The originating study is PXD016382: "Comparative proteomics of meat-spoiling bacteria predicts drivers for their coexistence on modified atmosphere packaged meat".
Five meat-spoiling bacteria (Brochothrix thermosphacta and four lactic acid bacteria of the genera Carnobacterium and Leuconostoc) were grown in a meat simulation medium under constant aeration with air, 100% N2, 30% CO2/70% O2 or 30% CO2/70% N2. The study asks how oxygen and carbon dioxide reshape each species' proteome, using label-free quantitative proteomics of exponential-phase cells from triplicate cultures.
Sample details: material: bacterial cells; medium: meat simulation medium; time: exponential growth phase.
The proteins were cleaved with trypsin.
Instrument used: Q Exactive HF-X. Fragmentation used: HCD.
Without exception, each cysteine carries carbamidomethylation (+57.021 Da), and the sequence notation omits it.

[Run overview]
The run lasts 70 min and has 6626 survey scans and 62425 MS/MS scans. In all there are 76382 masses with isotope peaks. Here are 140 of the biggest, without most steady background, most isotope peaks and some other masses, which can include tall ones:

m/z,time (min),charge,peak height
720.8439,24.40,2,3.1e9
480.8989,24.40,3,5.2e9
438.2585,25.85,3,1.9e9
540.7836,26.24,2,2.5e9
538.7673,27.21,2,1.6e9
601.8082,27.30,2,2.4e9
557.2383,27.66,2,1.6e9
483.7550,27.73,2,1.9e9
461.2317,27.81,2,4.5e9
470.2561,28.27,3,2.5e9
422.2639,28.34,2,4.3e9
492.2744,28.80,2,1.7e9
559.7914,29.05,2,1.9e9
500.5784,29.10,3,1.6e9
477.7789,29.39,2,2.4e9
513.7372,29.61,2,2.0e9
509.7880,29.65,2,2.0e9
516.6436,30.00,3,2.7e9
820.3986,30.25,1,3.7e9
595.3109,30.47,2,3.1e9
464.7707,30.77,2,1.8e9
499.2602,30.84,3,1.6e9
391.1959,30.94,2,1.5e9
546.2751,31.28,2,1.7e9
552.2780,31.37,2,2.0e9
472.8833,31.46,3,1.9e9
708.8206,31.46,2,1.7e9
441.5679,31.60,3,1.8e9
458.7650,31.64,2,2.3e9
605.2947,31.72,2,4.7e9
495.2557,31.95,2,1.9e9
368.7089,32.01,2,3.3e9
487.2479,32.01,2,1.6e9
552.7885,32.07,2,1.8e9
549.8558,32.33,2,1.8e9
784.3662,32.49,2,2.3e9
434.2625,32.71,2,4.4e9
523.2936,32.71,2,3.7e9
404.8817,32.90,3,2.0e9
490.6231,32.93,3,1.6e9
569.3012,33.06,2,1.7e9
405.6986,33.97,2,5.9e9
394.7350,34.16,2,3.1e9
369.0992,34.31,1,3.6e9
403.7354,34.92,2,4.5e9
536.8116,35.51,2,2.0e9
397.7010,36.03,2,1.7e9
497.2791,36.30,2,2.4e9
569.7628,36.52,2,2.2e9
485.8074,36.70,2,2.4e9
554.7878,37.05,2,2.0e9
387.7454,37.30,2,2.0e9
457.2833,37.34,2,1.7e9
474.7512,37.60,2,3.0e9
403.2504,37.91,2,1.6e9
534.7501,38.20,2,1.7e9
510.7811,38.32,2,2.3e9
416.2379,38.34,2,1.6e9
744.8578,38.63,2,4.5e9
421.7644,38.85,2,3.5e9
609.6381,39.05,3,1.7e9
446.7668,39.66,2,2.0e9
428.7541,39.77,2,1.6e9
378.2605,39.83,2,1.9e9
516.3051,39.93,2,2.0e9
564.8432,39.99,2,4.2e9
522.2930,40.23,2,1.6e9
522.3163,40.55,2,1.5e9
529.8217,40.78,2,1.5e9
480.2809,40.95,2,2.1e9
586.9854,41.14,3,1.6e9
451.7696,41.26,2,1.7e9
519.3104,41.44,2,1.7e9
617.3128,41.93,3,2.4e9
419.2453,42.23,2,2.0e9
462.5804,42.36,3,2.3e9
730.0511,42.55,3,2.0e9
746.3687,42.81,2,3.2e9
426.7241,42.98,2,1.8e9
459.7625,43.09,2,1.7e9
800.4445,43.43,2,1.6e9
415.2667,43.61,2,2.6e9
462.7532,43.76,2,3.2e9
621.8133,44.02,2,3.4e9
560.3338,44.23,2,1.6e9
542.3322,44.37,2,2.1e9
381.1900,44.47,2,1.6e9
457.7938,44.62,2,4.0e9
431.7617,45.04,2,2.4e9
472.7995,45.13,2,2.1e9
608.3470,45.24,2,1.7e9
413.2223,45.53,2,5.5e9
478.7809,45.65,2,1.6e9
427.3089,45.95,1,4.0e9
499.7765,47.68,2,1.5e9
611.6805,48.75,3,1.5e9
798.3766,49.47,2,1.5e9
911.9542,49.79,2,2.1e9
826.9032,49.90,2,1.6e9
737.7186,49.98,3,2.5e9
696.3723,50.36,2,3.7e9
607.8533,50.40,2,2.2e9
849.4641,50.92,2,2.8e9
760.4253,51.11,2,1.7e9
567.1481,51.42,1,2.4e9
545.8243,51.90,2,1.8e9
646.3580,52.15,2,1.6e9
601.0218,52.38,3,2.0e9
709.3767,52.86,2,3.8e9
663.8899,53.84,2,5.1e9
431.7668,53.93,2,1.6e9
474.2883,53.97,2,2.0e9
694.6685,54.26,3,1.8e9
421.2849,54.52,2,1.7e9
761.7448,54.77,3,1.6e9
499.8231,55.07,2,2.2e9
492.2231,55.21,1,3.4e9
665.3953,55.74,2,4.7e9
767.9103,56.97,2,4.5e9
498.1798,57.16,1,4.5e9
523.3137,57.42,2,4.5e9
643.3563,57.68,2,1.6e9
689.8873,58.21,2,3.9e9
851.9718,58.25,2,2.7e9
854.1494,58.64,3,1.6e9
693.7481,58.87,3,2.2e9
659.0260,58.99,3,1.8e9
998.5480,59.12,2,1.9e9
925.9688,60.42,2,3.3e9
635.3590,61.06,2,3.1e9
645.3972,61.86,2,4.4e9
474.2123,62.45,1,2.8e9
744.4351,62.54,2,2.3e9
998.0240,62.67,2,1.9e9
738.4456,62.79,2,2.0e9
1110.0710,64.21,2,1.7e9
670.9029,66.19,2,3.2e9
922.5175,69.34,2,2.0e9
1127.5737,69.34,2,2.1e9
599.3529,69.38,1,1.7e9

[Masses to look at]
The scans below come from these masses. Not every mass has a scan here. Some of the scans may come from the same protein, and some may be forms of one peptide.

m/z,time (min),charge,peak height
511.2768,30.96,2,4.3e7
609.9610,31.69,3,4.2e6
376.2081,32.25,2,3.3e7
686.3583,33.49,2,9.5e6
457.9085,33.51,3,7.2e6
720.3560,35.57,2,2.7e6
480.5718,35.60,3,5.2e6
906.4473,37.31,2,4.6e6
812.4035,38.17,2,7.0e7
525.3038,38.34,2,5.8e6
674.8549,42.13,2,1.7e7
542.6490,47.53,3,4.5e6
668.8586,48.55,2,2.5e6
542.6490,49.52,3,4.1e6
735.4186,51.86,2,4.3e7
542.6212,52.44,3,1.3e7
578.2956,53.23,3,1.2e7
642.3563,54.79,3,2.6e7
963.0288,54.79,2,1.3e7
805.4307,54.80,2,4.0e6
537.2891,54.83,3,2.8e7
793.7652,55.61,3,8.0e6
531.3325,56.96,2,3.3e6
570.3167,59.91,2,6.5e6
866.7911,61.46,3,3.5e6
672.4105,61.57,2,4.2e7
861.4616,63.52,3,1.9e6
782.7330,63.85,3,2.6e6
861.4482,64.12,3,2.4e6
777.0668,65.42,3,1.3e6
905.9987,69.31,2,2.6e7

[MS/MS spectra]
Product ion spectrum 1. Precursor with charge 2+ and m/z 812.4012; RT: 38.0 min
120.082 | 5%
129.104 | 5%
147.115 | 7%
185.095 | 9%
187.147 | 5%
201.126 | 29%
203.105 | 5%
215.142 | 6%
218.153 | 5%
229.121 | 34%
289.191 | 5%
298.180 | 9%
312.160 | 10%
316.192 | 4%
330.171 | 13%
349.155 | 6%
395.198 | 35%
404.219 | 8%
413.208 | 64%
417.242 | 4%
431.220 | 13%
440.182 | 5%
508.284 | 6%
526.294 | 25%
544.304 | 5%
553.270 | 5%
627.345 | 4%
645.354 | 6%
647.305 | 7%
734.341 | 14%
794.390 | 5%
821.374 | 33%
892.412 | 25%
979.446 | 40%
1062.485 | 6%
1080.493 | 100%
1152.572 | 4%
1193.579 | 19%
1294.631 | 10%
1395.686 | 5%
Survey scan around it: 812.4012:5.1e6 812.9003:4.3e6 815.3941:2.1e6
Putative IDs:
- DITTITSASSNEDAAK: 99%
Peak identities: y1-H2O+ = 129.10; y1+ = 147.12; TT-H2O internal = 185.10; IT-CO internal = 187.15; a2+ = 201.13; TT internal = 203.11; IT internal = 215.14; y2+ = 218.15; b2+ = 229.12; y3+ = 289.19; ITT-H2O internal = 298.18; b3-H2O+ = 312.16; ITT internal = 316.19; b3+ = 330.17; y4+ = 404.22; b4-H2O+ = 413.21; TTIT internal = 417.24; b4+ = 431.22; b5-H2O+ = 526.29; b5+ = 544.30; b6-H2O+ = 627.35; b6+ = 645.35; y6+ = 647.31; y7+ = 734.34; y8+ = 821.37; y9+ = 892.41; y10+ = 979.45; y11-H2O+ = 1062.49; y11+ = 1080.49; y12+ = 1193.58; y13+ = 1294.63; y14+ = 1395.69

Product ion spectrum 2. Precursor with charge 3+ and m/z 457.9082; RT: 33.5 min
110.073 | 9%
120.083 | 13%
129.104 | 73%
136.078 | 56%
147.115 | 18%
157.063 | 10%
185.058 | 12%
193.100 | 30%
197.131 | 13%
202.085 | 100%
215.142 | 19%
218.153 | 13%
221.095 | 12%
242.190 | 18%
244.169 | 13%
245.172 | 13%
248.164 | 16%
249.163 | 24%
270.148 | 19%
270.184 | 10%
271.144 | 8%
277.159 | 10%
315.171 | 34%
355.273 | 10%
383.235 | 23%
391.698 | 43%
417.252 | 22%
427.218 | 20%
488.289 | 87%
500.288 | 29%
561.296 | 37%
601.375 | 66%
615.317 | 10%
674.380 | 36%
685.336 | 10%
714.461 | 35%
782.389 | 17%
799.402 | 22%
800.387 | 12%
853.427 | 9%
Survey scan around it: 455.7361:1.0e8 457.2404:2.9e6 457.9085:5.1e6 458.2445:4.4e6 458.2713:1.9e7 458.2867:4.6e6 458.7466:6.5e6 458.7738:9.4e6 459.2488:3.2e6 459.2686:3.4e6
Putative IDs:
- ELYIAPNSEHAK: 90%
Peak identities: Imm-H = 110.07; y1-H2O+ = 129.10; Imm-Y = 136.08; y1+ = 147.12; a2+ = 215.14; y2+ = 218.15; y7++ = 391.70; y8++ = 427.22; y6+ = 685.34; y7+ = 782.39; y8+ = 853.43

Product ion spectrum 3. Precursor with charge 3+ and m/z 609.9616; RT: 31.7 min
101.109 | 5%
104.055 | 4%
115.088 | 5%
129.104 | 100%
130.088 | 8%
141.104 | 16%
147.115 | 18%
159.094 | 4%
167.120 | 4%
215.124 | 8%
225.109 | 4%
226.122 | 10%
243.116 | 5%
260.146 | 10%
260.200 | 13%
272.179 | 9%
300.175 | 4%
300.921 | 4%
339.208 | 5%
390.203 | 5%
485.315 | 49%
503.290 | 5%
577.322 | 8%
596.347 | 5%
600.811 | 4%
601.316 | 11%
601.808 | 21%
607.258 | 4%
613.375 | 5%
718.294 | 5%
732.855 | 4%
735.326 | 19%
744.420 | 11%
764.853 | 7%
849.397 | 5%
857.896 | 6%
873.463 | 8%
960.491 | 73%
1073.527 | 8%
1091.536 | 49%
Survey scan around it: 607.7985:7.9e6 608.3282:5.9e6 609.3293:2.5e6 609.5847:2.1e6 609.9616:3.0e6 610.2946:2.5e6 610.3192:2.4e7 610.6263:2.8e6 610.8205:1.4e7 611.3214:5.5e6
Putative IDs:
- LWGNHANQM[+15.9949]QEINEK: 90%
Peak identities: Imm-K = 101.11; Imm-M = 104.06; y1-H2O+ = 129.10; y1-NH3+ = 130.09; y1+ = 147.12; Imm-W = 159.09; a2+ = 272.18; b2+ = 300.18; y3+ = 390.20; y4+ = 503.29; y13-CH4SO++ = 732.86; y13++ = 764.85; y14++ = 857.90
Likely also present: KMSEMQPQLK (2+), giving b2+ = 260.15; y2+ = 260.20; y4+ = 485.32; y5+ = 613.38; b6+ = 735.33; y6+ = 744.42; y7+ = 873.46; y8+ = 960.49; b9+ = 1073.53; y9+ = 1091.54

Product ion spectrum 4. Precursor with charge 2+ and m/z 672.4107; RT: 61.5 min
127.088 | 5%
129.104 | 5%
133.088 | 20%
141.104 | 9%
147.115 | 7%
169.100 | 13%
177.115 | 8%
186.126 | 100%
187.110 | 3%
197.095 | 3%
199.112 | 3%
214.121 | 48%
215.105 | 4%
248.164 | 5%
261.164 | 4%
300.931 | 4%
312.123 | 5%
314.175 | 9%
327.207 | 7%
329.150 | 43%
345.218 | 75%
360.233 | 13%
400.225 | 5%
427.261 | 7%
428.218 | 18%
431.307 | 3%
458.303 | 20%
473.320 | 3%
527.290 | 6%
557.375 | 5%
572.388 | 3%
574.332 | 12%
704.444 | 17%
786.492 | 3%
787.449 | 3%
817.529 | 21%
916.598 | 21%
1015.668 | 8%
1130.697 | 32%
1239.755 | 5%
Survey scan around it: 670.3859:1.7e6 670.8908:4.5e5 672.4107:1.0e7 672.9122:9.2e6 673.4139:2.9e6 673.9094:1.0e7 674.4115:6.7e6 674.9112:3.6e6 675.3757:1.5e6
Putative IDs:
- NVDVVLFVIPTK: 99%
Peak identities: y1-H2O+ = 129.10; y1+ = 147.12; a2+ = 186.13; VD-CO internal = 187.11; b2-NH3+ = 197.10; PT internal = 199.11; b2+ = 214.12; VD internal = 215.11; y2+ = 248.16; LF internal = 261.16; b3-NH3+ = 312.12; VDV internal = 314.18; y3-H2O+ = 327.21; b3+ = 329.15; y3+ = 345.22; VLF internal = 360.23; a4+ = 400.23; DVVL internal = 427.26; b4+ = 428.22; y4+ = 458.30; LFVI internal = 473.32; b5+ = 527.29; y5+ = 557.38; y6+ = 704.44; b7+ = 787.45; y7+ = 817.53; y8+ = 916.60; y9+ = 1015.67; y10+ = 1130.70

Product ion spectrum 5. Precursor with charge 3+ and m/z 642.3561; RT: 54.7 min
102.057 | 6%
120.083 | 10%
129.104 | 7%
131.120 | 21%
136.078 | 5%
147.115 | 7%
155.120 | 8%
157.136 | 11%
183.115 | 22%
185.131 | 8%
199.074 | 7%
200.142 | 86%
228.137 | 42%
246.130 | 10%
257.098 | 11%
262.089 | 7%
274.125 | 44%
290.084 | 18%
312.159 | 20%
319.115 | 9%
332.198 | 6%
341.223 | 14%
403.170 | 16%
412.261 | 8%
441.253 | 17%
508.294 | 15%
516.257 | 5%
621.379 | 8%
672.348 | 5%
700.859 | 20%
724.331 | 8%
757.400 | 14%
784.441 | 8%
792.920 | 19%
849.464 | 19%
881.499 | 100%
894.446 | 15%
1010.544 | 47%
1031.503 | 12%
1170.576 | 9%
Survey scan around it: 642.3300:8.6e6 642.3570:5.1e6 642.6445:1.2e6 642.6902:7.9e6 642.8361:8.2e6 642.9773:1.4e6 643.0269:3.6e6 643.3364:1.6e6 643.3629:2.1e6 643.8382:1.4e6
Putative IDs:
- NIIALGAGALHGLGYGDNAK: 99%
Peak identities: y1-H2O+ = 129.10; Imm-Y = 136.08; y1+ = 147.12; a2+ = 200.14; b2+ = 228.14; y3+ = 332.20; b3+ = 341.22; b4+ = 412.26; y10++ = 516.26; y14++ = 672.35; y15++ = 700.86; y7+ = 724.33; y16++ = 757.40; y17++ = 792.92; y18++ = 849.46; y9+ = 894.45; y10+ = 1031.50

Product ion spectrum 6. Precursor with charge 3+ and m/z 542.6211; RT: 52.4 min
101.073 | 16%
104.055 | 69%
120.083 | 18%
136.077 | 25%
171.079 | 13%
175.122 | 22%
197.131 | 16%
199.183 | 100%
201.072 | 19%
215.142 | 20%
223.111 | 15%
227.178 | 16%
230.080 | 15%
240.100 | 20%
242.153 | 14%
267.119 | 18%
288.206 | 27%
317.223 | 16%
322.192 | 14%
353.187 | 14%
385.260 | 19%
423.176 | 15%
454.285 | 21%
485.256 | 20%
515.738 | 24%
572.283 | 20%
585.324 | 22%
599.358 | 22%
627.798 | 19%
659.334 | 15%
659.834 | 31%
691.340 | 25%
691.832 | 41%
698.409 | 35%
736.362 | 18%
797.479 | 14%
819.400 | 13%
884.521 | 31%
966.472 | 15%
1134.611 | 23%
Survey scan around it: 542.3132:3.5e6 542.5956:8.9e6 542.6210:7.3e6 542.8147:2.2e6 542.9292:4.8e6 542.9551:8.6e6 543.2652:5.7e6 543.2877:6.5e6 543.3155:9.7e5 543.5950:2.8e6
Putative IDs:
- LIQQLFM[+15.9949]NHYFR: 99%
Peak identities: Imm-Q = 101.07; Imm-M = 104.06; Imm-F = 120.08; Imm-Y = 136.08; y1+ = 175.12; a2+ = 199.18; b2+ = 227.18; IQ internal = 242.15; y2+ = 322.19; y3+ = 485.26; y7++ = 515.74; y8++ = 572.28; y9-NH3++ = 627.80; y10-NH3++ = 691.83; y5+ = 736.36; y6-CH4SO+ = 819.40; y7-CH4SO+ = 966.47

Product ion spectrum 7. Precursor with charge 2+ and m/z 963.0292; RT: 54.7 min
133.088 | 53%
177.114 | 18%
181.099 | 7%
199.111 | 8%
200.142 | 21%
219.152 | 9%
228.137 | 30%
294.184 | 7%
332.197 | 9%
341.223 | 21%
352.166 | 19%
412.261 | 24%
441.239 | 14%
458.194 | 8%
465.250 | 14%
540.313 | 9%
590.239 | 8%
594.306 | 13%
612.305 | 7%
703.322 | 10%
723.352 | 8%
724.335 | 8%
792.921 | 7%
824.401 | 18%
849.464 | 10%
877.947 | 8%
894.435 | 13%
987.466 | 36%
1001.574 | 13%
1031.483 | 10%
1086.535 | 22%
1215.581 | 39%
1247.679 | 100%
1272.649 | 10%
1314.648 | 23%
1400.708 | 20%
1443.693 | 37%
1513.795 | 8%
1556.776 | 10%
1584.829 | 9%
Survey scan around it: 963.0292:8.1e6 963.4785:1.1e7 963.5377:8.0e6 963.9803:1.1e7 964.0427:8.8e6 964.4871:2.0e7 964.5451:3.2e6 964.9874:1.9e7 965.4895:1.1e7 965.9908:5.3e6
Same neutral mass as scan 5, in a different charge state and at about the same time. Shared peaks include scan 5's b2+, b3+, b4+, y3+, y7+, y9+, y17++ and y18++.
Putative IDs:
- NIIALGAGALHGLGYGDNAK: 90%
Peak identities: a2+ = 200.14; b2+ = 228.14; y3+ = 332.20; b3+ = 341.22; b4+ = 412.26; y7+ = 724.34; y17++ = 792.92; y18++ = 849.46; y9+ = 894.44; y13+ = 1272.65; y15+ = 1400.71; y16+ = 1513.80; y17+ = 1584.83
Likely also present: GNPTIEVEVYTESGAFGR (2+), giving y6+ = 594.31; b6+ = 612.31; y7+ = 723.35; y8+ = 824.40; y9+ = 987.47; y10+ = 1086.54; y11+ = 1215.58; y12+ = 1314.65; y13+ = 1443.69; y14+ = 1556.78

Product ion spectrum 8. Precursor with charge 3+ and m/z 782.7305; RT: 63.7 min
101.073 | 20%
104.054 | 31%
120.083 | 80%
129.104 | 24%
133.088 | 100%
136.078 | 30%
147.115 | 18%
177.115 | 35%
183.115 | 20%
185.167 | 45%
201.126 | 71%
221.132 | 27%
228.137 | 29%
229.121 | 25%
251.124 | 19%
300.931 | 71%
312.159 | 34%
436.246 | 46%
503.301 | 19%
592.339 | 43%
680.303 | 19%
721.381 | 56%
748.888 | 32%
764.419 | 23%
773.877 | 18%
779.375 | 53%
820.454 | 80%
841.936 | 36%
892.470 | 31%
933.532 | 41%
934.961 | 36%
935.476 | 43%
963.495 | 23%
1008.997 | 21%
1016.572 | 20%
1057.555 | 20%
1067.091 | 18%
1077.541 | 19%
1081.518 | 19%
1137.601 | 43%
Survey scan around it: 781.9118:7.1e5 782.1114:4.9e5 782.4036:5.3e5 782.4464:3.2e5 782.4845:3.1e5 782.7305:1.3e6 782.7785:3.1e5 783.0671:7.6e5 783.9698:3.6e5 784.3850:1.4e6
Putative IDs:
- GHNLEEVLANMGM[+15.9949]IVEGVSTTK at M+1: 95%
Peak identities: Imm-M = 104.05; y1-H2O+ = 129.10; y1+ = 147.12; y4+ = 436.25; y6+ = 592.34; b6+ = 680.30; y7+ = 721.38; b7+ = 779.38; y8+ = 820.45; b8+ = 892.47; y9+ = 933.53; b9+ = 963.50; y10-CH4SO+ = 1016.57; b10+ = 1077.54; y11+ = 1137.60

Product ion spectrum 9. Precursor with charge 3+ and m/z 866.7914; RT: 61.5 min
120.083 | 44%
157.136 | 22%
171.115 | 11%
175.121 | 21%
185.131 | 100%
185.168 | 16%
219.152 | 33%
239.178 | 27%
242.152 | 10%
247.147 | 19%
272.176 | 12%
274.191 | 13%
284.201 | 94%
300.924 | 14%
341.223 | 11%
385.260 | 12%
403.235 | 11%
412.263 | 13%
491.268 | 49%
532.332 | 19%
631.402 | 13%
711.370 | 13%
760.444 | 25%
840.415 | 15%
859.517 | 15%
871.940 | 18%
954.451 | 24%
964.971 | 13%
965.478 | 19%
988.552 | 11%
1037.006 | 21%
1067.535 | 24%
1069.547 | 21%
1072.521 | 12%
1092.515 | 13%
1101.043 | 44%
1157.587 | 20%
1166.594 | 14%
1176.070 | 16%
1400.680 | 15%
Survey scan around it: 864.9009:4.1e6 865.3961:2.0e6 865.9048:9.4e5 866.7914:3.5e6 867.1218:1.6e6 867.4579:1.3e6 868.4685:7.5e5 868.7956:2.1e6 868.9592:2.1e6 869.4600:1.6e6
Putative IDs:
- IAVLGAGSWGTALSM[+15.9949]VLNENGHEVR at M+1: 99%
Peak identities: a2+ = 157.14; AV internal = 171.12; y1+ = 175.12; b2+ = 185.13; LGA internal = 242.15; y2+ = 274.19; b3+ = 284.20; AVLG internal = 341.22; y3+ = 403.24; y16++ = 871.94; y8+ = 954.45; y17++ = 964.97; y17++ M+1 = 965.48; y19++ = 1037.01; y9+ = 1067.54; y20++ = 1072.52; y21-NH3++ = 1092.52; y21++ = 1101.04; y22++ = 1157.59; y10+ = 1166.59; y12+ = 1400.68

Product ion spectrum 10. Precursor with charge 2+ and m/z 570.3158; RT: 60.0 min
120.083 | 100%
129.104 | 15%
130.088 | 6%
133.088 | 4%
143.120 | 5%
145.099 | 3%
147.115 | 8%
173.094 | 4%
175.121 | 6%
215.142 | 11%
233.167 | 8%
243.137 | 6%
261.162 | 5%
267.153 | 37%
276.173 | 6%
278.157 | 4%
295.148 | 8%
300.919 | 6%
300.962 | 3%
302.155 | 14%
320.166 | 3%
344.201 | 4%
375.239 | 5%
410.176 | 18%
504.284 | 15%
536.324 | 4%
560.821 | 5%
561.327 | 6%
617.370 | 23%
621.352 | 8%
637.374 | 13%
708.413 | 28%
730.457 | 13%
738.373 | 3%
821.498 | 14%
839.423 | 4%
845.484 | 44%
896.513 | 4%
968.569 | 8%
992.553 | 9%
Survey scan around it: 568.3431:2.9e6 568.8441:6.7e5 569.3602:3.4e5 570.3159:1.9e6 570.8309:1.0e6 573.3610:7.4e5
Putative IDs:
- FFDLLEVTR: 99%
Peak identities: Imm-F = 120.08; y1+ = 175.12; LE-CO internal = 215.14; LE internal = 243.14; a2+ = 267.15; y2+ = 276.17; b2+ = 295.15; y3+ = 375.24; b3+ = 410.18; y4+ = 504.28; y5+ = 617.37; y6+ = 730.46; y7+ = 845.48; y8+ = 992.55

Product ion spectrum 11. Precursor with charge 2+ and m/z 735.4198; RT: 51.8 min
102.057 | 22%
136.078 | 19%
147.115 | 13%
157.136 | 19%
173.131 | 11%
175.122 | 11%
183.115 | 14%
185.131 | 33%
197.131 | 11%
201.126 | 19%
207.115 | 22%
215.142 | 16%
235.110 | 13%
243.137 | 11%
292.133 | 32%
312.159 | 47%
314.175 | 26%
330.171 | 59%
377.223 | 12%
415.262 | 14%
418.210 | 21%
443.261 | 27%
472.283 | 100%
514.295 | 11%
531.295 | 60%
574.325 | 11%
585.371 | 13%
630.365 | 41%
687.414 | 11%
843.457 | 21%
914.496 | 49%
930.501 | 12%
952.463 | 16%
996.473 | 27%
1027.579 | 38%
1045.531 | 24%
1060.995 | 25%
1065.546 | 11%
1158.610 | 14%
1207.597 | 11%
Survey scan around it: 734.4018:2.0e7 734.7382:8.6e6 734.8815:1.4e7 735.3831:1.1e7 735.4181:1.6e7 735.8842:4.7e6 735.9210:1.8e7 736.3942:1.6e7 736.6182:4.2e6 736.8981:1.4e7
Putative IDs:
- ISEILAEEIPVEK: 99%
Peak identities: Imm-E = 102.06; y1+ = 147.12; a2+ = 173.13; b2-H2O+ = 183.12; PV internal = 197.13; b2+ = 201.13; EI-CO internal = 215.14; EI internal = 243.14; b3-H2O+ = 312.16; b3+ = 330.17; a4+ = 415.26; b4+ = 443.26; y4+ = 472.28; y9++ = 514.30; y5+ = 585.37; y7+ = 843.46; y8+ = 914.50; y9+ = 1027.58
Likely also present: LAELDNEINELAK (2+), giving b2+ = 185.13; b3+ = 314.18; y5+ = 574.33; y6+ = 687.41; y8+ = 930.50; y9+ = 1045.53; y10+ = 1158.61

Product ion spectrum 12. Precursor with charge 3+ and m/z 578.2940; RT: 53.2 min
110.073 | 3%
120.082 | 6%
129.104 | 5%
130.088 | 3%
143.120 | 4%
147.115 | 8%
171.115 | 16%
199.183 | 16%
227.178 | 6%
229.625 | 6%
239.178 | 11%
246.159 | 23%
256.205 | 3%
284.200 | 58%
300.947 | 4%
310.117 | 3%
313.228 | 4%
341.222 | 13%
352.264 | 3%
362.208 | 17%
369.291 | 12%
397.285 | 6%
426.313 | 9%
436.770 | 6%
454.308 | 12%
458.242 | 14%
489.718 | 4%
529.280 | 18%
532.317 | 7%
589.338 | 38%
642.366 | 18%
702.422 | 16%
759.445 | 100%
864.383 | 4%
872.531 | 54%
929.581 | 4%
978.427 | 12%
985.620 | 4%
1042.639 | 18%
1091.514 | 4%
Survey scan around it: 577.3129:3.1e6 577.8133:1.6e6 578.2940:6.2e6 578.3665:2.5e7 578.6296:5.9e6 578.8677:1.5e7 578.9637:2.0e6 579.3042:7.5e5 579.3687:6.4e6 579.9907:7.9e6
Putative IDs:
- LYHDMGFNILAPDAR: 90%
Peak identities: Imm-H = 110.07; Imm-F = 120.08; y4++ = 229.63; y2+ = 246.16; y4+ = 458.24; b8++ = 489.72; y5+ = 529.28; y6+ = 642.37; b7+ = 864.38; b8+ = 978.43; b9+ = 1091.51
Likely also present: IGIIGLGGISQK (2+), giving y1+ = 147.12; b2+ = 171.12; b3+ = 284.20; y3+ = 362.21; b4+ = 397.29; b5+ = 454.31; y5+ = 532.32; y6+ = 589.34; y7+ = 702.42; y8+ = 759.45; y9+ = 872.53; y10+ = 985.62; y11+ = 1042.64

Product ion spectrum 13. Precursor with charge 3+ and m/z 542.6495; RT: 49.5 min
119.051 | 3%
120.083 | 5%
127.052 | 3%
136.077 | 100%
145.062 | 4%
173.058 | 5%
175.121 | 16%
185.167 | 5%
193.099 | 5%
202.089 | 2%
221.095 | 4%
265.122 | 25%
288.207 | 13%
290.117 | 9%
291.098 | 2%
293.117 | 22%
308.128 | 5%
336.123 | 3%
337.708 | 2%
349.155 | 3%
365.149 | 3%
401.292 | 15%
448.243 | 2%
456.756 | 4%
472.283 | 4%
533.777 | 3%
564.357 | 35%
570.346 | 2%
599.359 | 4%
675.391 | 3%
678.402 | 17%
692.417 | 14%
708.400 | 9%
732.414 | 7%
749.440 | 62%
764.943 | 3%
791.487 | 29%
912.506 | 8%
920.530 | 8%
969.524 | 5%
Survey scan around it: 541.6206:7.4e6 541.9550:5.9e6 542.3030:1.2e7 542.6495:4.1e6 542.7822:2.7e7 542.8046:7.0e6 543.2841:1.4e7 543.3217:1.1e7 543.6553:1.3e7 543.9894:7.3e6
Putative IDs:
- RISEILAEEIPVEK: 60%
Peak identities: b8-NH3++ = 448.24; b8++ = 456.76; y4+ = 472.28; b5+ = 599.36; b8+ = 912.51

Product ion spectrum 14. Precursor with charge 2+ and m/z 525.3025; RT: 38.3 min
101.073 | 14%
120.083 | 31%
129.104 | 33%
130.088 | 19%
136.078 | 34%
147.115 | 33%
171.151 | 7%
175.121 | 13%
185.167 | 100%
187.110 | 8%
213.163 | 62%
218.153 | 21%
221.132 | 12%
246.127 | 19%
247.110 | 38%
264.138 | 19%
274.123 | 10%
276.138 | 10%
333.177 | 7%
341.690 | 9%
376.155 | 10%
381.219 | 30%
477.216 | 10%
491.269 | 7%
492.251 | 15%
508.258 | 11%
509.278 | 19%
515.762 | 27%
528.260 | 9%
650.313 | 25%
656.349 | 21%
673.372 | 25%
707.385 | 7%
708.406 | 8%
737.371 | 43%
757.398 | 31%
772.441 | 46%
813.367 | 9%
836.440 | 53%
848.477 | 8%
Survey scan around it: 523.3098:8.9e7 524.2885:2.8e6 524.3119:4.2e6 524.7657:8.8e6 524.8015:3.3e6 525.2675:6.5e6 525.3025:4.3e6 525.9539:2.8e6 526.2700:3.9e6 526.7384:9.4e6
Putative IDs:
- LVVSNLM[+15.9949]TR at M+1: 40%
Peak identities: y1+ = 175.12; a2+ = 185.17; b2+ = 213.16; y6+ = 737.37; y7+ = 836.44

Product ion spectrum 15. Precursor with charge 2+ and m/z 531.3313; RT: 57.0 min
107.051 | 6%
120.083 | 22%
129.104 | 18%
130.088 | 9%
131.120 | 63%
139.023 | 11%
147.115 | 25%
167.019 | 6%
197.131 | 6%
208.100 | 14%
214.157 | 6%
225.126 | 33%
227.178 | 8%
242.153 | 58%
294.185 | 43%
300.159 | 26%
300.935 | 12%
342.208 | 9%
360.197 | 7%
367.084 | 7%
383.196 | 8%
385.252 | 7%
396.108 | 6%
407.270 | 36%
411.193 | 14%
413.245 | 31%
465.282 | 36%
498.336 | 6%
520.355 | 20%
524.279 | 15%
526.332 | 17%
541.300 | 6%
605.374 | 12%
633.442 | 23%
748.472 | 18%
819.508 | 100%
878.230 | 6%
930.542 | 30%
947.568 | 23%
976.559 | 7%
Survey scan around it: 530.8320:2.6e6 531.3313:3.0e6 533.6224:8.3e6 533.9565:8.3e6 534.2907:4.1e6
Putative IDs:
- IQADLLLFK at M+1: 99%
Peak identities: Imm-F = 120.08; y1-H2O+ = 129.10; y1-NH3+ = 130.09; y1+ = 147.12; a2+ = 214.16; b2-NH3+ = 225.13; LL internal = 227.18; b2+ = 242.15; y2+ = 294.19; ADL internal = 300.16; DLL internal = 342.21; y3+ = 407.27; b4-NH3+ = 411.19; ADLL internal = 413.25; y8-H2O++ = 465.28; y4+ = 520.36; b5-NH3+ = 524.28; b5+ = 541.30; y5+ = 633.44; y6+ = 748.47; y7+ = 819.51; y8-NH3+ = 930.54; y8+ = 947.57

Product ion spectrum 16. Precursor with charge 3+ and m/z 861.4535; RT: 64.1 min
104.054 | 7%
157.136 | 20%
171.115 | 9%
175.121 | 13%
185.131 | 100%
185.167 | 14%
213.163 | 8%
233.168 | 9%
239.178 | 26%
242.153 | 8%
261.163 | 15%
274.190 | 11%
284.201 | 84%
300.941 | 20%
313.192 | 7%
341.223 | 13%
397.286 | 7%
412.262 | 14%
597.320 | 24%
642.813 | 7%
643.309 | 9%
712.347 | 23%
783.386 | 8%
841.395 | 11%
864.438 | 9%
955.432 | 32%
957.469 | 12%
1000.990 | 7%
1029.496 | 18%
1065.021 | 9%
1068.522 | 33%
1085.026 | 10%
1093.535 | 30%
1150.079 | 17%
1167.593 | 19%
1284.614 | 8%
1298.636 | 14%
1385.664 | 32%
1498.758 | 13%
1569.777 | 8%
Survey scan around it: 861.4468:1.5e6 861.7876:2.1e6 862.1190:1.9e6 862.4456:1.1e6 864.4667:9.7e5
Putative IDs:
- IAVLGAGSWGTALSMVLNEN[+0.9840]GHEVR: 99%
Peak identities: Imm-M = 104.05; a2+ = 157.14; AV internal = 171.12; y1+ = 175.12; b2+ = 185.13; VL-CO internal = 185.17; VL internal = 213.16; LGA internal = 242.15; y2+ = 274.19; b3+ = 284.20; AVLG internal = 341.22; b4+ = 397.29; y5+ = 597.32; y6+ = 712.35; y7+ = 841.40; y16++ = 864.44; y8+ = 955.43; y17++ = 957.47; y18++ = 1000.99; y19++ = 1029.50; y20++ = 1065.02; y9+ = 1068.52; y21-NH3++ = 1085.03; y21++ = 1093.54; y22++ = 1150.08; y10+ = 1167.59; y11+ = 1298.64; y12+ = 1385.66; y13+ = 1498.76; y14+ = 1569.78

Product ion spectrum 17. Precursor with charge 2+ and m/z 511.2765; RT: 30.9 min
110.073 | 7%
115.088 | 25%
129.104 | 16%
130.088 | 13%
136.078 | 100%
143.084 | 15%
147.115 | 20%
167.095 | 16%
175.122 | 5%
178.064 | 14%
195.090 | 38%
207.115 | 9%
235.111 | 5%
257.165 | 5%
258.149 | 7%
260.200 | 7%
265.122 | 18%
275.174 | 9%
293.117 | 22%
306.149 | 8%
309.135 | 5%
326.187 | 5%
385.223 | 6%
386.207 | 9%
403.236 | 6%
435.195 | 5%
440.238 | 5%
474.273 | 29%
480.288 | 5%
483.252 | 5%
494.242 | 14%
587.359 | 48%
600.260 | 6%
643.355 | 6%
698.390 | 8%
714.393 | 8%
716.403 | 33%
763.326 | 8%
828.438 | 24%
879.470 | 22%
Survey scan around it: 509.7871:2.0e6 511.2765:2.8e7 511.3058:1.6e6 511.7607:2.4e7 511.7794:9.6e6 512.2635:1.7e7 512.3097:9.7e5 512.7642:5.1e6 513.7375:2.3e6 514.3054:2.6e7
Putative IDs:
- AAYELAQQK: 99%
Peak identities: a2+ = 115.09; y1-H2O+ = 129.10; y1-NH3+ = 130.09; Imm-Y = 136.08; b2+ = 143.08; y1+ = 147.12; AY-CO internal = 207.12; AY internal = 235.11; y2-H2O+ = 257.17; y2-NH3+ = 258.15; YE-CO internal = 265.12; y2+ = 275.17; YE internal = 293.12; b3+ = 306.15; y3-H2O+ = 385.22; y3-NH3+ = 386.21; y3+ = 403.24; b4+ = 435.20; y7++ = 440.24; y4+ = 474.27; y5+ = 587.36; y6-H2O+ = 698.39; y6+ = 716.40; y7+ = 879.47
Likely also present: GHNAYGYLK (2+), giving b2+ = 195.09; y2+ = 260.20; b3+ = 309.14; y4+ = 480.29; b6+ = 600.26; y5+ = 643.36; y6+ = 714.39; b7+ = 763.33; y7+ = 828.44

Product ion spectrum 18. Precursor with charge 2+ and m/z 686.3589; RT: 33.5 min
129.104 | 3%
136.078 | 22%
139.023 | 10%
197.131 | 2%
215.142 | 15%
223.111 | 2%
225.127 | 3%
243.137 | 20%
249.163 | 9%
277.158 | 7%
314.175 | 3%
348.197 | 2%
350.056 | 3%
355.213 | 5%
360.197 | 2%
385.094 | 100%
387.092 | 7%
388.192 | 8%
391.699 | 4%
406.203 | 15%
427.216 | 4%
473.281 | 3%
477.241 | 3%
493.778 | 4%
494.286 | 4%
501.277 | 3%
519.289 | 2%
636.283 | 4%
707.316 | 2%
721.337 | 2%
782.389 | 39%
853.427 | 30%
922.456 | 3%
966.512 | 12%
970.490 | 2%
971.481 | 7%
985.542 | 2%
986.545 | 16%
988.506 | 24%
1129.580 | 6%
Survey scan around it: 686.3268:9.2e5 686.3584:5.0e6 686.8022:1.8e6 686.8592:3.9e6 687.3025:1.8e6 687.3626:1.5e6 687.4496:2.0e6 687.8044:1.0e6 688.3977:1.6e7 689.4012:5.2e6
The same neutral mass as scan 2, at another charge and at about the same time. The peaks in common include scan 2's y7+, y7++, y8+ and y8++.
Putative IDs:
- ELYIAPNSEHAK: 90%
Peak identities: y1-H2O+ = 129.10; Imm-Y = 136.08; a2+ = 215.14; b2-H2O+ = 225.13; b2+ = 243.14; LY-CO internal = 249.16; LY internal = 277.16; YIA internal = 348.20; y3+ = 355.21; b3-H2O+ = 388.19; y7++ = 391.70; b3+ = 406.20; y8++ = 427.22; b4-H2O+ = 501.28; b4+ = 519.29; PNSEHA internal = 636.28; y7+ = 782.39; y8+ = 853.43; y9+ = 966.51; y10+ = 1129.58

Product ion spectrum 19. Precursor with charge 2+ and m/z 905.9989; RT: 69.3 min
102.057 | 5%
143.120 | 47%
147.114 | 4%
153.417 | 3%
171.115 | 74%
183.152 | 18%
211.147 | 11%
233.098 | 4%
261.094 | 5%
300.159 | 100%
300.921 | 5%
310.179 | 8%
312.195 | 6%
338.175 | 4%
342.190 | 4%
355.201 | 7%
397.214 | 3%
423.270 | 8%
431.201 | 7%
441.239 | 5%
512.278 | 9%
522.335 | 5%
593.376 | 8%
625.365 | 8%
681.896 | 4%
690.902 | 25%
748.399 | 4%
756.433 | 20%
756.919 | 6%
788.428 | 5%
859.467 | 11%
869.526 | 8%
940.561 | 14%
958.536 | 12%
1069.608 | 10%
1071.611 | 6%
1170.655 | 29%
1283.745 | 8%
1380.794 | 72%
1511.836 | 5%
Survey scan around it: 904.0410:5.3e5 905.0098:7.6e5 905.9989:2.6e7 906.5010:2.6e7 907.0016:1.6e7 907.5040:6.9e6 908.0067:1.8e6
Putative IDs:
- GIEMPITEAIYAVLYK: 99%
Peak identities: Imm-E = 102.06; a2+ = 143.12; y1+ = 147.11; b2+ = 171.12; PI-CO internal = 183.15; PI internal = 211.15; EM-CO internal = 233.10; EM internal = 261.09; b3+ = 300.16; y2+ = 310.18; PIT internal = 312.20; MPI internal = 342.19; y3+ = 423.27; b4+ = 431.20; PITE internal = 441.24; PITEA internal = 512.28; y4+ = 522.34; y5+ = 593.38; PITEAI internal = 625.37; y12-H2O++ = 681.90; y12++ = 690.90; y6+ = 756.43; y7+ = 869.53; y8+ = 940.56; y9+ = 1069.61; y10+ = 1170.66; y11+ = 1283.75; y12+ = 1380.79; y13+ = 1511.84

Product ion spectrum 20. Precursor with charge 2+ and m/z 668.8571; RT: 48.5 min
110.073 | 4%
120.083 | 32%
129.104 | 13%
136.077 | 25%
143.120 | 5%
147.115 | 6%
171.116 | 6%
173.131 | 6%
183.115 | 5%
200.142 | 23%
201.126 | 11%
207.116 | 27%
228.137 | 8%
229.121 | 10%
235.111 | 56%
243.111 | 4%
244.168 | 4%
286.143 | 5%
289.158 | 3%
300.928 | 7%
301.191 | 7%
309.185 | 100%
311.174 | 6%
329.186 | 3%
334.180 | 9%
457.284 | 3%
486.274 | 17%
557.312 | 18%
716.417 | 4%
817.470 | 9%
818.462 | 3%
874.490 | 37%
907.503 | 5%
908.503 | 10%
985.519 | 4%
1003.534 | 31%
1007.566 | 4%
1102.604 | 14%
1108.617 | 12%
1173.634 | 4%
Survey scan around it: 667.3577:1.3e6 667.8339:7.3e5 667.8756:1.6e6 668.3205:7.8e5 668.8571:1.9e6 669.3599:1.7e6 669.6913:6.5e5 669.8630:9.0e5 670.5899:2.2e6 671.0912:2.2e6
Putative IDs:
- YAVEGFLAGQGPK: 99%
Peak identities: Imm-F = 120.08; y1-H2O+ = 129.10; Imm-Y = 136.08; AV-CO internal = 143.12; y1+ = 147.12; AV internal = 171.12; VE-CO internal = 201.13; a2+ = 207.12; VE internal = 229.12; b2+ = 235.11; GQG internal = 243.11; y2+ = 244.17; VEG internal = 286.14; y3+ = 301.19; b3+ = 334.18; y5+ = 486.27; y6+ = 557.31; y8+ = 817.47; y9+ = 874.49; y10-H2O+ = 985.52; y10+ = 1003.53; y11+ = 1102.60; y12+ = 1173.63

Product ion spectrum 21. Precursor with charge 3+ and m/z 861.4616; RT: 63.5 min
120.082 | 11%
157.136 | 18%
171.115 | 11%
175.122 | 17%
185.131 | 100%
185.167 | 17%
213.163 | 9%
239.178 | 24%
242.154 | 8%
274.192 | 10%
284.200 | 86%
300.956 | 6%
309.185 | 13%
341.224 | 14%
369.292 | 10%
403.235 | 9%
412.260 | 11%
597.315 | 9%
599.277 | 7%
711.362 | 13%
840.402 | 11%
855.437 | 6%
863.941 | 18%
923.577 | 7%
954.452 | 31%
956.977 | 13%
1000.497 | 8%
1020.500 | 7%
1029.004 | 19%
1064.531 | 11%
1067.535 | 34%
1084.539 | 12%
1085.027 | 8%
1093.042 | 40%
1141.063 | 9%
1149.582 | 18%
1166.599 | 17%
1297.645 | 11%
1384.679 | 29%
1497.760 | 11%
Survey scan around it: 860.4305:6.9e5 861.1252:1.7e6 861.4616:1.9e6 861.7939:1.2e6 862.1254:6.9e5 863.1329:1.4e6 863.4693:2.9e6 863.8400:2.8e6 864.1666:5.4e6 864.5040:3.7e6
Putative IDs:
- IAVLGAGSWGTALSMVLNENGHEVR at M+1: 99%
Peak identities: a2+ = 157.14; AV internal = 171.12; y1+ = 175.12; b2+ = 185.13; VL-CO internal = 185.17; VL internal = 213.16; LGA internal = 242.15; y2+ = 274.19; b3+ = 284.20; AVLG internal = 341.22; y3+ = 403.24; y5+ = 597.32; y6+ = 711.36; y7+ = 840.40; prec-NH3+++ = 855.44; y16++ = 863.94; y8+ = 954.45; y17++ = 956.98; y18++ = 1000.50; y19-NH3++ = 1020.50; y19++ = 1029.00; y20++ = 1064.53; y9+ = 1067.54; y21-NH3++ = 1084.54; y21++ = 1093.04; y22-NH3++ = 1141.06; y22++ = 1149.58; y10+ = 1166.60; y11+ = 1297.65; y12+ = 1384.68; y13+ = 1497.76

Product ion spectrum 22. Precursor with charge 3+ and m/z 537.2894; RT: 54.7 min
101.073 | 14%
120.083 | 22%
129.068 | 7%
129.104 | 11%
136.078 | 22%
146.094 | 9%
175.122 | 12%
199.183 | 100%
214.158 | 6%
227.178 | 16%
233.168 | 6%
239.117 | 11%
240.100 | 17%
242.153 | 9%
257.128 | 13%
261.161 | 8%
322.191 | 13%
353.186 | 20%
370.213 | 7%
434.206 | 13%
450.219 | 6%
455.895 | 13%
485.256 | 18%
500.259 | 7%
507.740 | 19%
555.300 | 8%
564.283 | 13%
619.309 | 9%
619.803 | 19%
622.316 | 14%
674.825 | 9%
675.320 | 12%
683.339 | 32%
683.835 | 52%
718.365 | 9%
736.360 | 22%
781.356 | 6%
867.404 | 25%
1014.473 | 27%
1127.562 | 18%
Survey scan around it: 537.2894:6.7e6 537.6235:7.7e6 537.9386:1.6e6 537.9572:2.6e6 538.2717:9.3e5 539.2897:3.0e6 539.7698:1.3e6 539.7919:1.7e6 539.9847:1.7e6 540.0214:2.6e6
Against scan 6, this peptide measures about 16.00 Da lighter. Recurring here: that scan's b2+, y1+, y2+, y3+ and y5+. Shifted by that mass, divided by the ion's charge: that scan's y7++ to 507.74, y8++ to 564.28.
Putative IDs:
- LIQQLFMNHYFR: 99%
Peak identities: Imm-Q = 101.07; Imm-F = 120.08; Imm-Y = 136.08; y1+ = 175.12; a2+ = 199.18; IQ-CO internal = 214.16; b2+ = 227.18; LF-CO internal = 233.17; IQ internal = 242.15; QQ internal = 257.13; LF internal = 261.16; y2+ = 322.19; IQQ internal = 370.21; y6++ = 434.21; y3+ = 485.26; y7++ = 507.74; y8++ = 564.28; y9-NH3++ = 619.80; y4+ = 622.32; y10-NH3++ = 683.84; b11++ = 718.37; y5+ = 736.36; y6+ = 867.40; y7+ = 1014.47; y8+ = 1127.56

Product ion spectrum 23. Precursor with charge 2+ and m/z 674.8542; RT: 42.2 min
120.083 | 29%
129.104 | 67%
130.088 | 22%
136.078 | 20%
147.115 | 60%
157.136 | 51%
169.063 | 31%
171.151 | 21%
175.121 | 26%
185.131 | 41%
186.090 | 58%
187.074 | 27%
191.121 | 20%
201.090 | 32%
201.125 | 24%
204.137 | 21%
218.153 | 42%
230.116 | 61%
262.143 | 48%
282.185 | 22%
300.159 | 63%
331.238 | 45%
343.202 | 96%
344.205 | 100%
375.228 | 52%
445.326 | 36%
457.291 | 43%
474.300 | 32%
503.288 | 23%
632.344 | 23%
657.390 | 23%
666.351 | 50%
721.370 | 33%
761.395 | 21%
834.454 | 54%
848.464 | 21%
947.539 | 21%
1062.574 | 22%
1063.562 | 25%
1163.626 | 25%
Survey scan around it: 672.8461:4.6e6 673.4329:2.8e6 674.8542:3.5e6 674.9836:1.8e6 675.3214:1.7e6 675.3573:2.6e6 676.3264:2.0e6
Putative IDs:
- GQTDIIQQNFGK: 99%
Peak identities: Imm-F = 120.08; y1-H2O+ = 129.10; y1-NH3+ = 130.09; y1+ = 147.12; b2-NH3+ = 169.06; b2+ = 186.09; y2+ = 204.14; prec-NH3++ = 666.35; y6+ = 721.37; y7+ = 834.45; y8+ = 947.54; y9+ = 1062.57; y10+ = 1163.63

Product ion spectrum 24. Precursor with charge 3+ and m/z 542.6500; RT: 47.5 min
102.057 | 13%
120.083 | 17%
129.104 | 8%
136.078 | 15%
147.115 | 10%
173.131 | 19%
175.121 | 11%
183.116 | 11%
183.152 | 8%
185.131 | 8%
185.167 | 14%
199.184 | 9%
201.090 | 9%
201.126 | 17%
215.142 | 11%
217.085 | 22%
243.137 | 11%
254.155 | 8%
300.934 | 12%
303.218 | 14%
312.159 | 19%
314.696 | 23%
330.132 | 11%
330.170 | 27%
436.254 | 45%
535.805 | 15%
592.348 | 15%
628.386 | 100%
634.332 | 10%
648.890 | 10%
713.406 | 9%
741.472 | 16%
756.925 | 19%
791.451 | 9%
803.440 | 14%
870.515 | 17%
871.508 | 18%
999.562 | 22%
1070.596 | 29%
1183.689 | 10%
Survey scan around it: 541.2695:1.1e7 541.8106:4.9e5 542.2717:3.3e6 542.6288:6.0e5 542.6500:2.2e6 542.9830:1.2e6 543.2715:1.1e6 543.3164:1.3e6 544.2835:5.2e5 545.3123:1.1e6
Relative to scan 11, the neutral mass is about 156.10 Da heavier. Recurring here: scan 11's b2+ and b3+. Moved by the same mass: scan 11's y1+ to 303.22 (y2+ here), y4+ to 628.39 (y5+ here), y5+ to 741.47 (y6+ here), y7+ to 999.56 (y8+ here), y8+ to 1070.60 (y9+ here).
Putative IDs:
- ISEILAEEIPVEKR: 99%
Peak identities: Imm-E = 102.06; a2+ = 173.13; y1+ = 175.12; b2-H2O+ = 183.12; LA internal = 185.13; AE internal = 201.09; b2+ = 201.13; EI-CO internal = 215.14; SE internal = 217.09; EI internal = 243.14; y2+ = 303.22; b3-H2O+ = 312.16; y5++ = 314.70; AEE internal = 330.13; b3+ = 330.17; y9++ = 535.81; y10++ = 592.35; y5+ = 628.39; y11++ = 648.89; y12++ = 713.41; y6+ = 741.47; y13++ = 756.93; y7+ = 870.52; y8+ = 999.56; y9+ = 1070.60; y10+ = 1183.69

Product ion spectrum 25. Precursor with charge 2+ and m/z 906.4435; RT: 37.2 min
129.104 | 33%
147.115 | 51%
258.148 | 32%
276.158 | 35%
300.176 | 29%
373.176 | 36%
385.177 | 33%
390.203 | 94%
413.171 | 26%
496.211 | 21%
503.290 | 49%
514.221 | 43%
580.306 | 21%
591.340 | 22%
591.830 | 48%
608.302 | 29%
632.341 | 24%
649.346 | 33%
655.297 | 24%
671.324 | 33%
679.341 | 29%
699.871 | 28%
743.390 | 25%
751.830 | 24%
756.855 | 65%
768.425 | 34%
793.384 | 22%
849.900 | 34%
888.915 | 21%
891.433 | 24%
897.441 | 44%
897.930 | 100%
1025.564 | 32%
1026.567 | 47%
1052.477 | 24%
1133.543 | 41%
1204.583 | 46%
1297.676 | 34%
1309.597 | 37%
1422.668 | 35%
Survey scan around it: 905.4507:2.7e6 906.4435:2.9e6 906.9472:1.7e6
Compared with scan 3, the neutral mass is about 15.99 Da lighter. Shared peaks include that scan's b2+, y1+, y3+ and y4+. Moved by the same mass, divided by the ion's charge: that scan's y13++ to 756.86, y14++ to 849.90.
Putative IDs:
- LWGNHANQMQEINEK: 99%
Peak identities: y1-H2O+ = 129.10; y1+ = 147.12; y2-H2O+ = 258.15; y2+ = 276.16; b2+ = 300.18; y3-NH3+ = 373.18; y3+ = 390.20; y4+ = 503.29; a5+ = 580.31; b5+ = 608.30; y5+ = 632.34; b11++ = 655.30; y11++ = 671.32; b6+ = 679.34; y13++ = 756.86; b7+ = 793.38; y14++ = 849.90; y7+ = 891.43; prec-H2O++ = 897.44; prec-NH3++ = 897.93; b9+ = 1052.48; y9+ = 1133.54; y10+ = 1204.58; b11+ = 1309.60; b12+ = 1422.67

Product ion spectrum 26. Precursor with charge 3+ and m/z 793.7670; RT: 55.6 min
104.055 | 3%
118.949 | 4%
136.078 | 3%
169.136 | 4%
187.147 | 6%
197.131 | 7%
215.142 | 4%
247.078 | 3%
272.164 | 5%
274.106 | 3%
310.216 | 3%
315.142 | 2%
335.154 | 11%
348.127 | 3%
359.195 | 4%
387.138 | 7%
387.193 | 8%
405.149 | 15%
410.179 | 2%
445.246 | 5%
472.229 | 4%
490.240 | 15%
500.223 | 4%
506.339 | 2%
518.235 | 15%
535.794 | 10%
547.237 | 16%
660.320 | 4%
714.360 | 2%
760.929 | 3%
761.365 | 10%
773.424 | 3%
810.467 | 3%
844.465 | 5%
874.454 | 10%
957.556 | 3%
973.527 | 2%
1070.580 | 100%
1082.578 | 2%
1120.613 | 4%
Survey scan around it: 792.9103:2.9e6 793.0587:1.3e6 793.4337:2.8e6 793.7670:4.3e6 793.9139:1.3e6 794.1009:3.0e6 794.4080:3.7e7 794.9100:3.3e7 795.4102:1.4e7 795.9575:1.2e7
Putative IDs:
- LTSNDDLVLSSIYIAAEKPSNK at M+1: 90%
Peak identities: Imm-Y = 136.08; a2+ = 187.15; b2-H2O+ = 197.13; b2+ = 215.14; y4+ = 445.25; y14++ = 760.93; y7+ = 773.42; y15++ = 810.47; y8+ = 844.47; y9+ = 957.56; y18-NH3++ = 973.53; y20++ = 1082.58; y10+ = 1120.61

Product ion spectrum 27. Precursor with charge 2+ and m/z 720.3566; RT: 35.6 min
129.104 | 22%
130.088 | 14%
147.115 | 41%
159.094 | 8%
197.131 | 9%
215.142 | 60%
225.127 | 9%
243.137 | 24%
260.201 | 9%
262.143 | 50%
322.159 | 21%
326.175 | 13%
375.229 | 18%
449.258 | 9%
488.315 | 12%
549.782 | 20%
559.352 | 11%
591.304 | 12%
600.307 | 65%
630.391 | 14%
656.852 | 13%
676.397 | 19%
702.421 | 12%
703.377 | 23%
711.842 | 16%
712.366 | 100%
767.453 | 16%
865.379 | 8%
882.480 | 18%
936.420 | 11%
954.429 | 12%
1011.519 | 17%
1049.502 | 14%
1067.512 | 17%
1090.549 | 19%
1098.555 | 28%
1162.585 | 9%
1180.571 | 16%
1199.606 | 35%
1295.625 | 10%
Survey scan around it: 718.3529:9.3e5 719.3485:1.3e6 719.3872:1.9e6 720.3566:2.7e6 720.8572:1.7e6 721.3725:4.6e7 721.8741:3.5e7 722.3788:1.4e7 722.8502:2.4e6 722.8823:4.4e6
Putative IDs:
- WYTEADREEIK: 90%
Peak identities: y1-NH3+ = 130.09; y1+ = 147.12; Imm-W = 159.09; y2+ = 260.20; a2+ = 322.16; prec-NH3++ = 711.84; y9+ = 1090.55

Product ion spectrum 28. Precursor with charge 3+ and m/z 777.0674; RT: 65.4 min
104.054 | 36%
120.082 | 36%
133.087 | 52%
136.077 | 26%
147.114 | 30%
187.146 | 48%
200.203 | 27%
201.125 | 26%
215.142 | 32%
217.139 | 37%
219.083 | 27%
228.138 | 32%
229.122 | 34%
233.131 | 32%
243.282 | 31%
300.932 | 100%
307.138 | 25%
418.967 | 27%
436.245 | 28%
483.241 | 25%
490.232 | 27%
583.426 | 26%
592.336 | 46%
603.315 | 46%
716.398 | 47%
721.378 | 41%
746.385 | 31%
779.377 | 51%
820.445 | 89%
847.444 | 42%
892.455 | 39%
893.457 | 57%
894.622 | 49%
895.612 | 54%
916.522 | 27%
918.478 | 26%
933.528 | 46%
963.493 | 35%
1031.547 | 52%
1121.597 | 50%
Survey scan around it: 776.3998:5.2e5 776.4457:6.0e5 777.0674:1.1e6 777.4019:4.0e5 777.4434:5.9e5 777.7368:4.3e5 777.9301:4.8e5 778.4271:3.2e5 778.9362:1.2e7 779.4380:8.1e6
Putative IDs:
- GHNLEEVLANMGMIVEGVSTTK: 90%
Peak identities: Imm-M = 104.05; y1+ = 147.11; y4+ = 436.25; y6+ = 592.34; y7+ = 721.38; b7+ = 779.38; y8+ = 820.45; b8+ = 892.46; y9-NH3+ = 916.52; y9+ = 933.53; b9+ = 963.49; y11+ = 1121.60

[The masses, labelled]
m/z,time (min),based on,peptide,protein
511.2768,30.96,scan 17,AAYELAQQK,gpsA
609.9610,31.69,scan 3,LWGNHANQM[+15.9949]QEINEK,gpsA
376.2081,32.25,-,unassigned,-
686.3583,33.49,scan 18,ELYIAPNSEHAK,Alpha/beta hydrolase (A0AAW9K2T4)
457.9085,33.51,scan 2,ELYIAPNSEHAK,Alpha/beta hydrolase (A0AAW9K2T4)
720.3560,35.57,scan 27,WYTEADREEIK,Alpha/beta hydrolase (A0AAW9K2T4)
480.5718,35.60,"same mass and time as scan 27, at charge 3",WYTEADREEIK,Alpha/beta hydrolase (A0AAW9K2T4)
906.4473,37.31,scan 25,LWGNHANQMQEINEK,gpsA
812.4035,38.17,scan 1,DITTITSASSNEDAAK,gpsA
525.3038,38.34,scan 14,LVVSNLM[+15.9949]TR at M+1 (only a guess),"gpsA, if the peptide is right"
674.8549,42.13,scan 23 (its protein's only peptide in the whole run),GQTDIIQQNFGK,ABC transporter permease (A0AAW9JXE8) (rests on one peptide)
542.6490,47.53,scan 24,ISEILAEEIPVEKR,gpsA
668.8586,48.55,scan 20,YAVEGFLAGQGPK,Uracil-DNA glycosylase (A0AAW9JUI1)
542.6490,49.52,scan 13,RISEILAEEIPVEK (uncertain),"gpsA, if the peptide is right"
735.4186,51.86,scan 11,ISEILAEEIPVEK,gpsA
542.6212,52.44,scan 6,LIQQLFM[+15.9949]NHYFR,gpsA
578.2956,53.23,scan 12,LYHDMGFNILAPDAR,Alpha/beta hydrolase (A0AAW9K2T4)
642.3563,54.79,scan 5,NIIALGAGALHGLGYGDNAK,gpsA
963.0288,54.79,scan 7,NIIALGAGALHGLGYGDNAK,gpsA
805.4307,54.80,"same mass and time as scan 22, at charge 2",LIQQLFMNHYFR,gpsA
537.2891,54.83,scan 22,LIQQLFMNHYFR,gpsA
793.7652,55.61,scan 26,LTSNDDLVLSSIYIAAEKPSNK at M+1,Alpha/beta hydrolase (A0AAW9K2T4)
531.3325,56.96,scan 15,IQADLLLFK at M+1,Uracil-DNA glycosylase (A0AAW9JUI1)
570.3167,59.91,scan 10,FFDLLEVTR,Uracil-DNA glycosylase (A0AAW9JUI1)
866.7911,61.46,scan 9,IAVLGAGSWGTALSM[+15.9949]VLNENGHEVR at M+1,gpsA
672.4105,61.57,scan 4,NVDVVLFVIPTK,gpsA
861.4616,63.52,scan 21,IAVLGAGSWGTALSMVLNENGHEVR at M+1,gpsA
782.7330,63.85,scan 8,GHNLEEVLANMGM[+15.9949]IVEGVSTTK at M+1,gpsA
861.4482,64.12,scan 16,IAVLGAGSWGTALSMVLNEN[+0.9840]GHEVR,gpsA
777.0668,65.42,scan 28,GHNLEEVLANMGMIVEGVSTTK,gpsA
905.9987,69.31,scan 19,GIEMPITEAIYAVLYK,gpsA

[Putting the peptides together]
- Scans 1, 3, 4, 5, 6, 7, 8, 9, 11, 16, 17, 19, 21, 22, 24, 25 and 28: 11 peptides of Glycerol-3-phosphate dehydrogenase [NAD(P)+] (gpsA, A0AAW9K1S8). These scans cover residues 5-44, 72-83, 117-130, 149-176, 194-213 and 268-314 of its 334 residues. Scans 13 and 14 may belong here too.
- Scans 2, 12, 18, 26 and 27: 4 peptides of Alpha/beta hydrolase (RAK27_16000, A0AAW9K2T4). These scans cover residues 59-91, 112-126 and 278-289 of its 312 residues.
- Scans 10, 15 and 20: 3 peptides of Uracil-DNA glycosylase (RAK27_17760, A0AAW9JUI1). These scans cover residues 12-24, 58-66 and 195-203 of its 212 residues.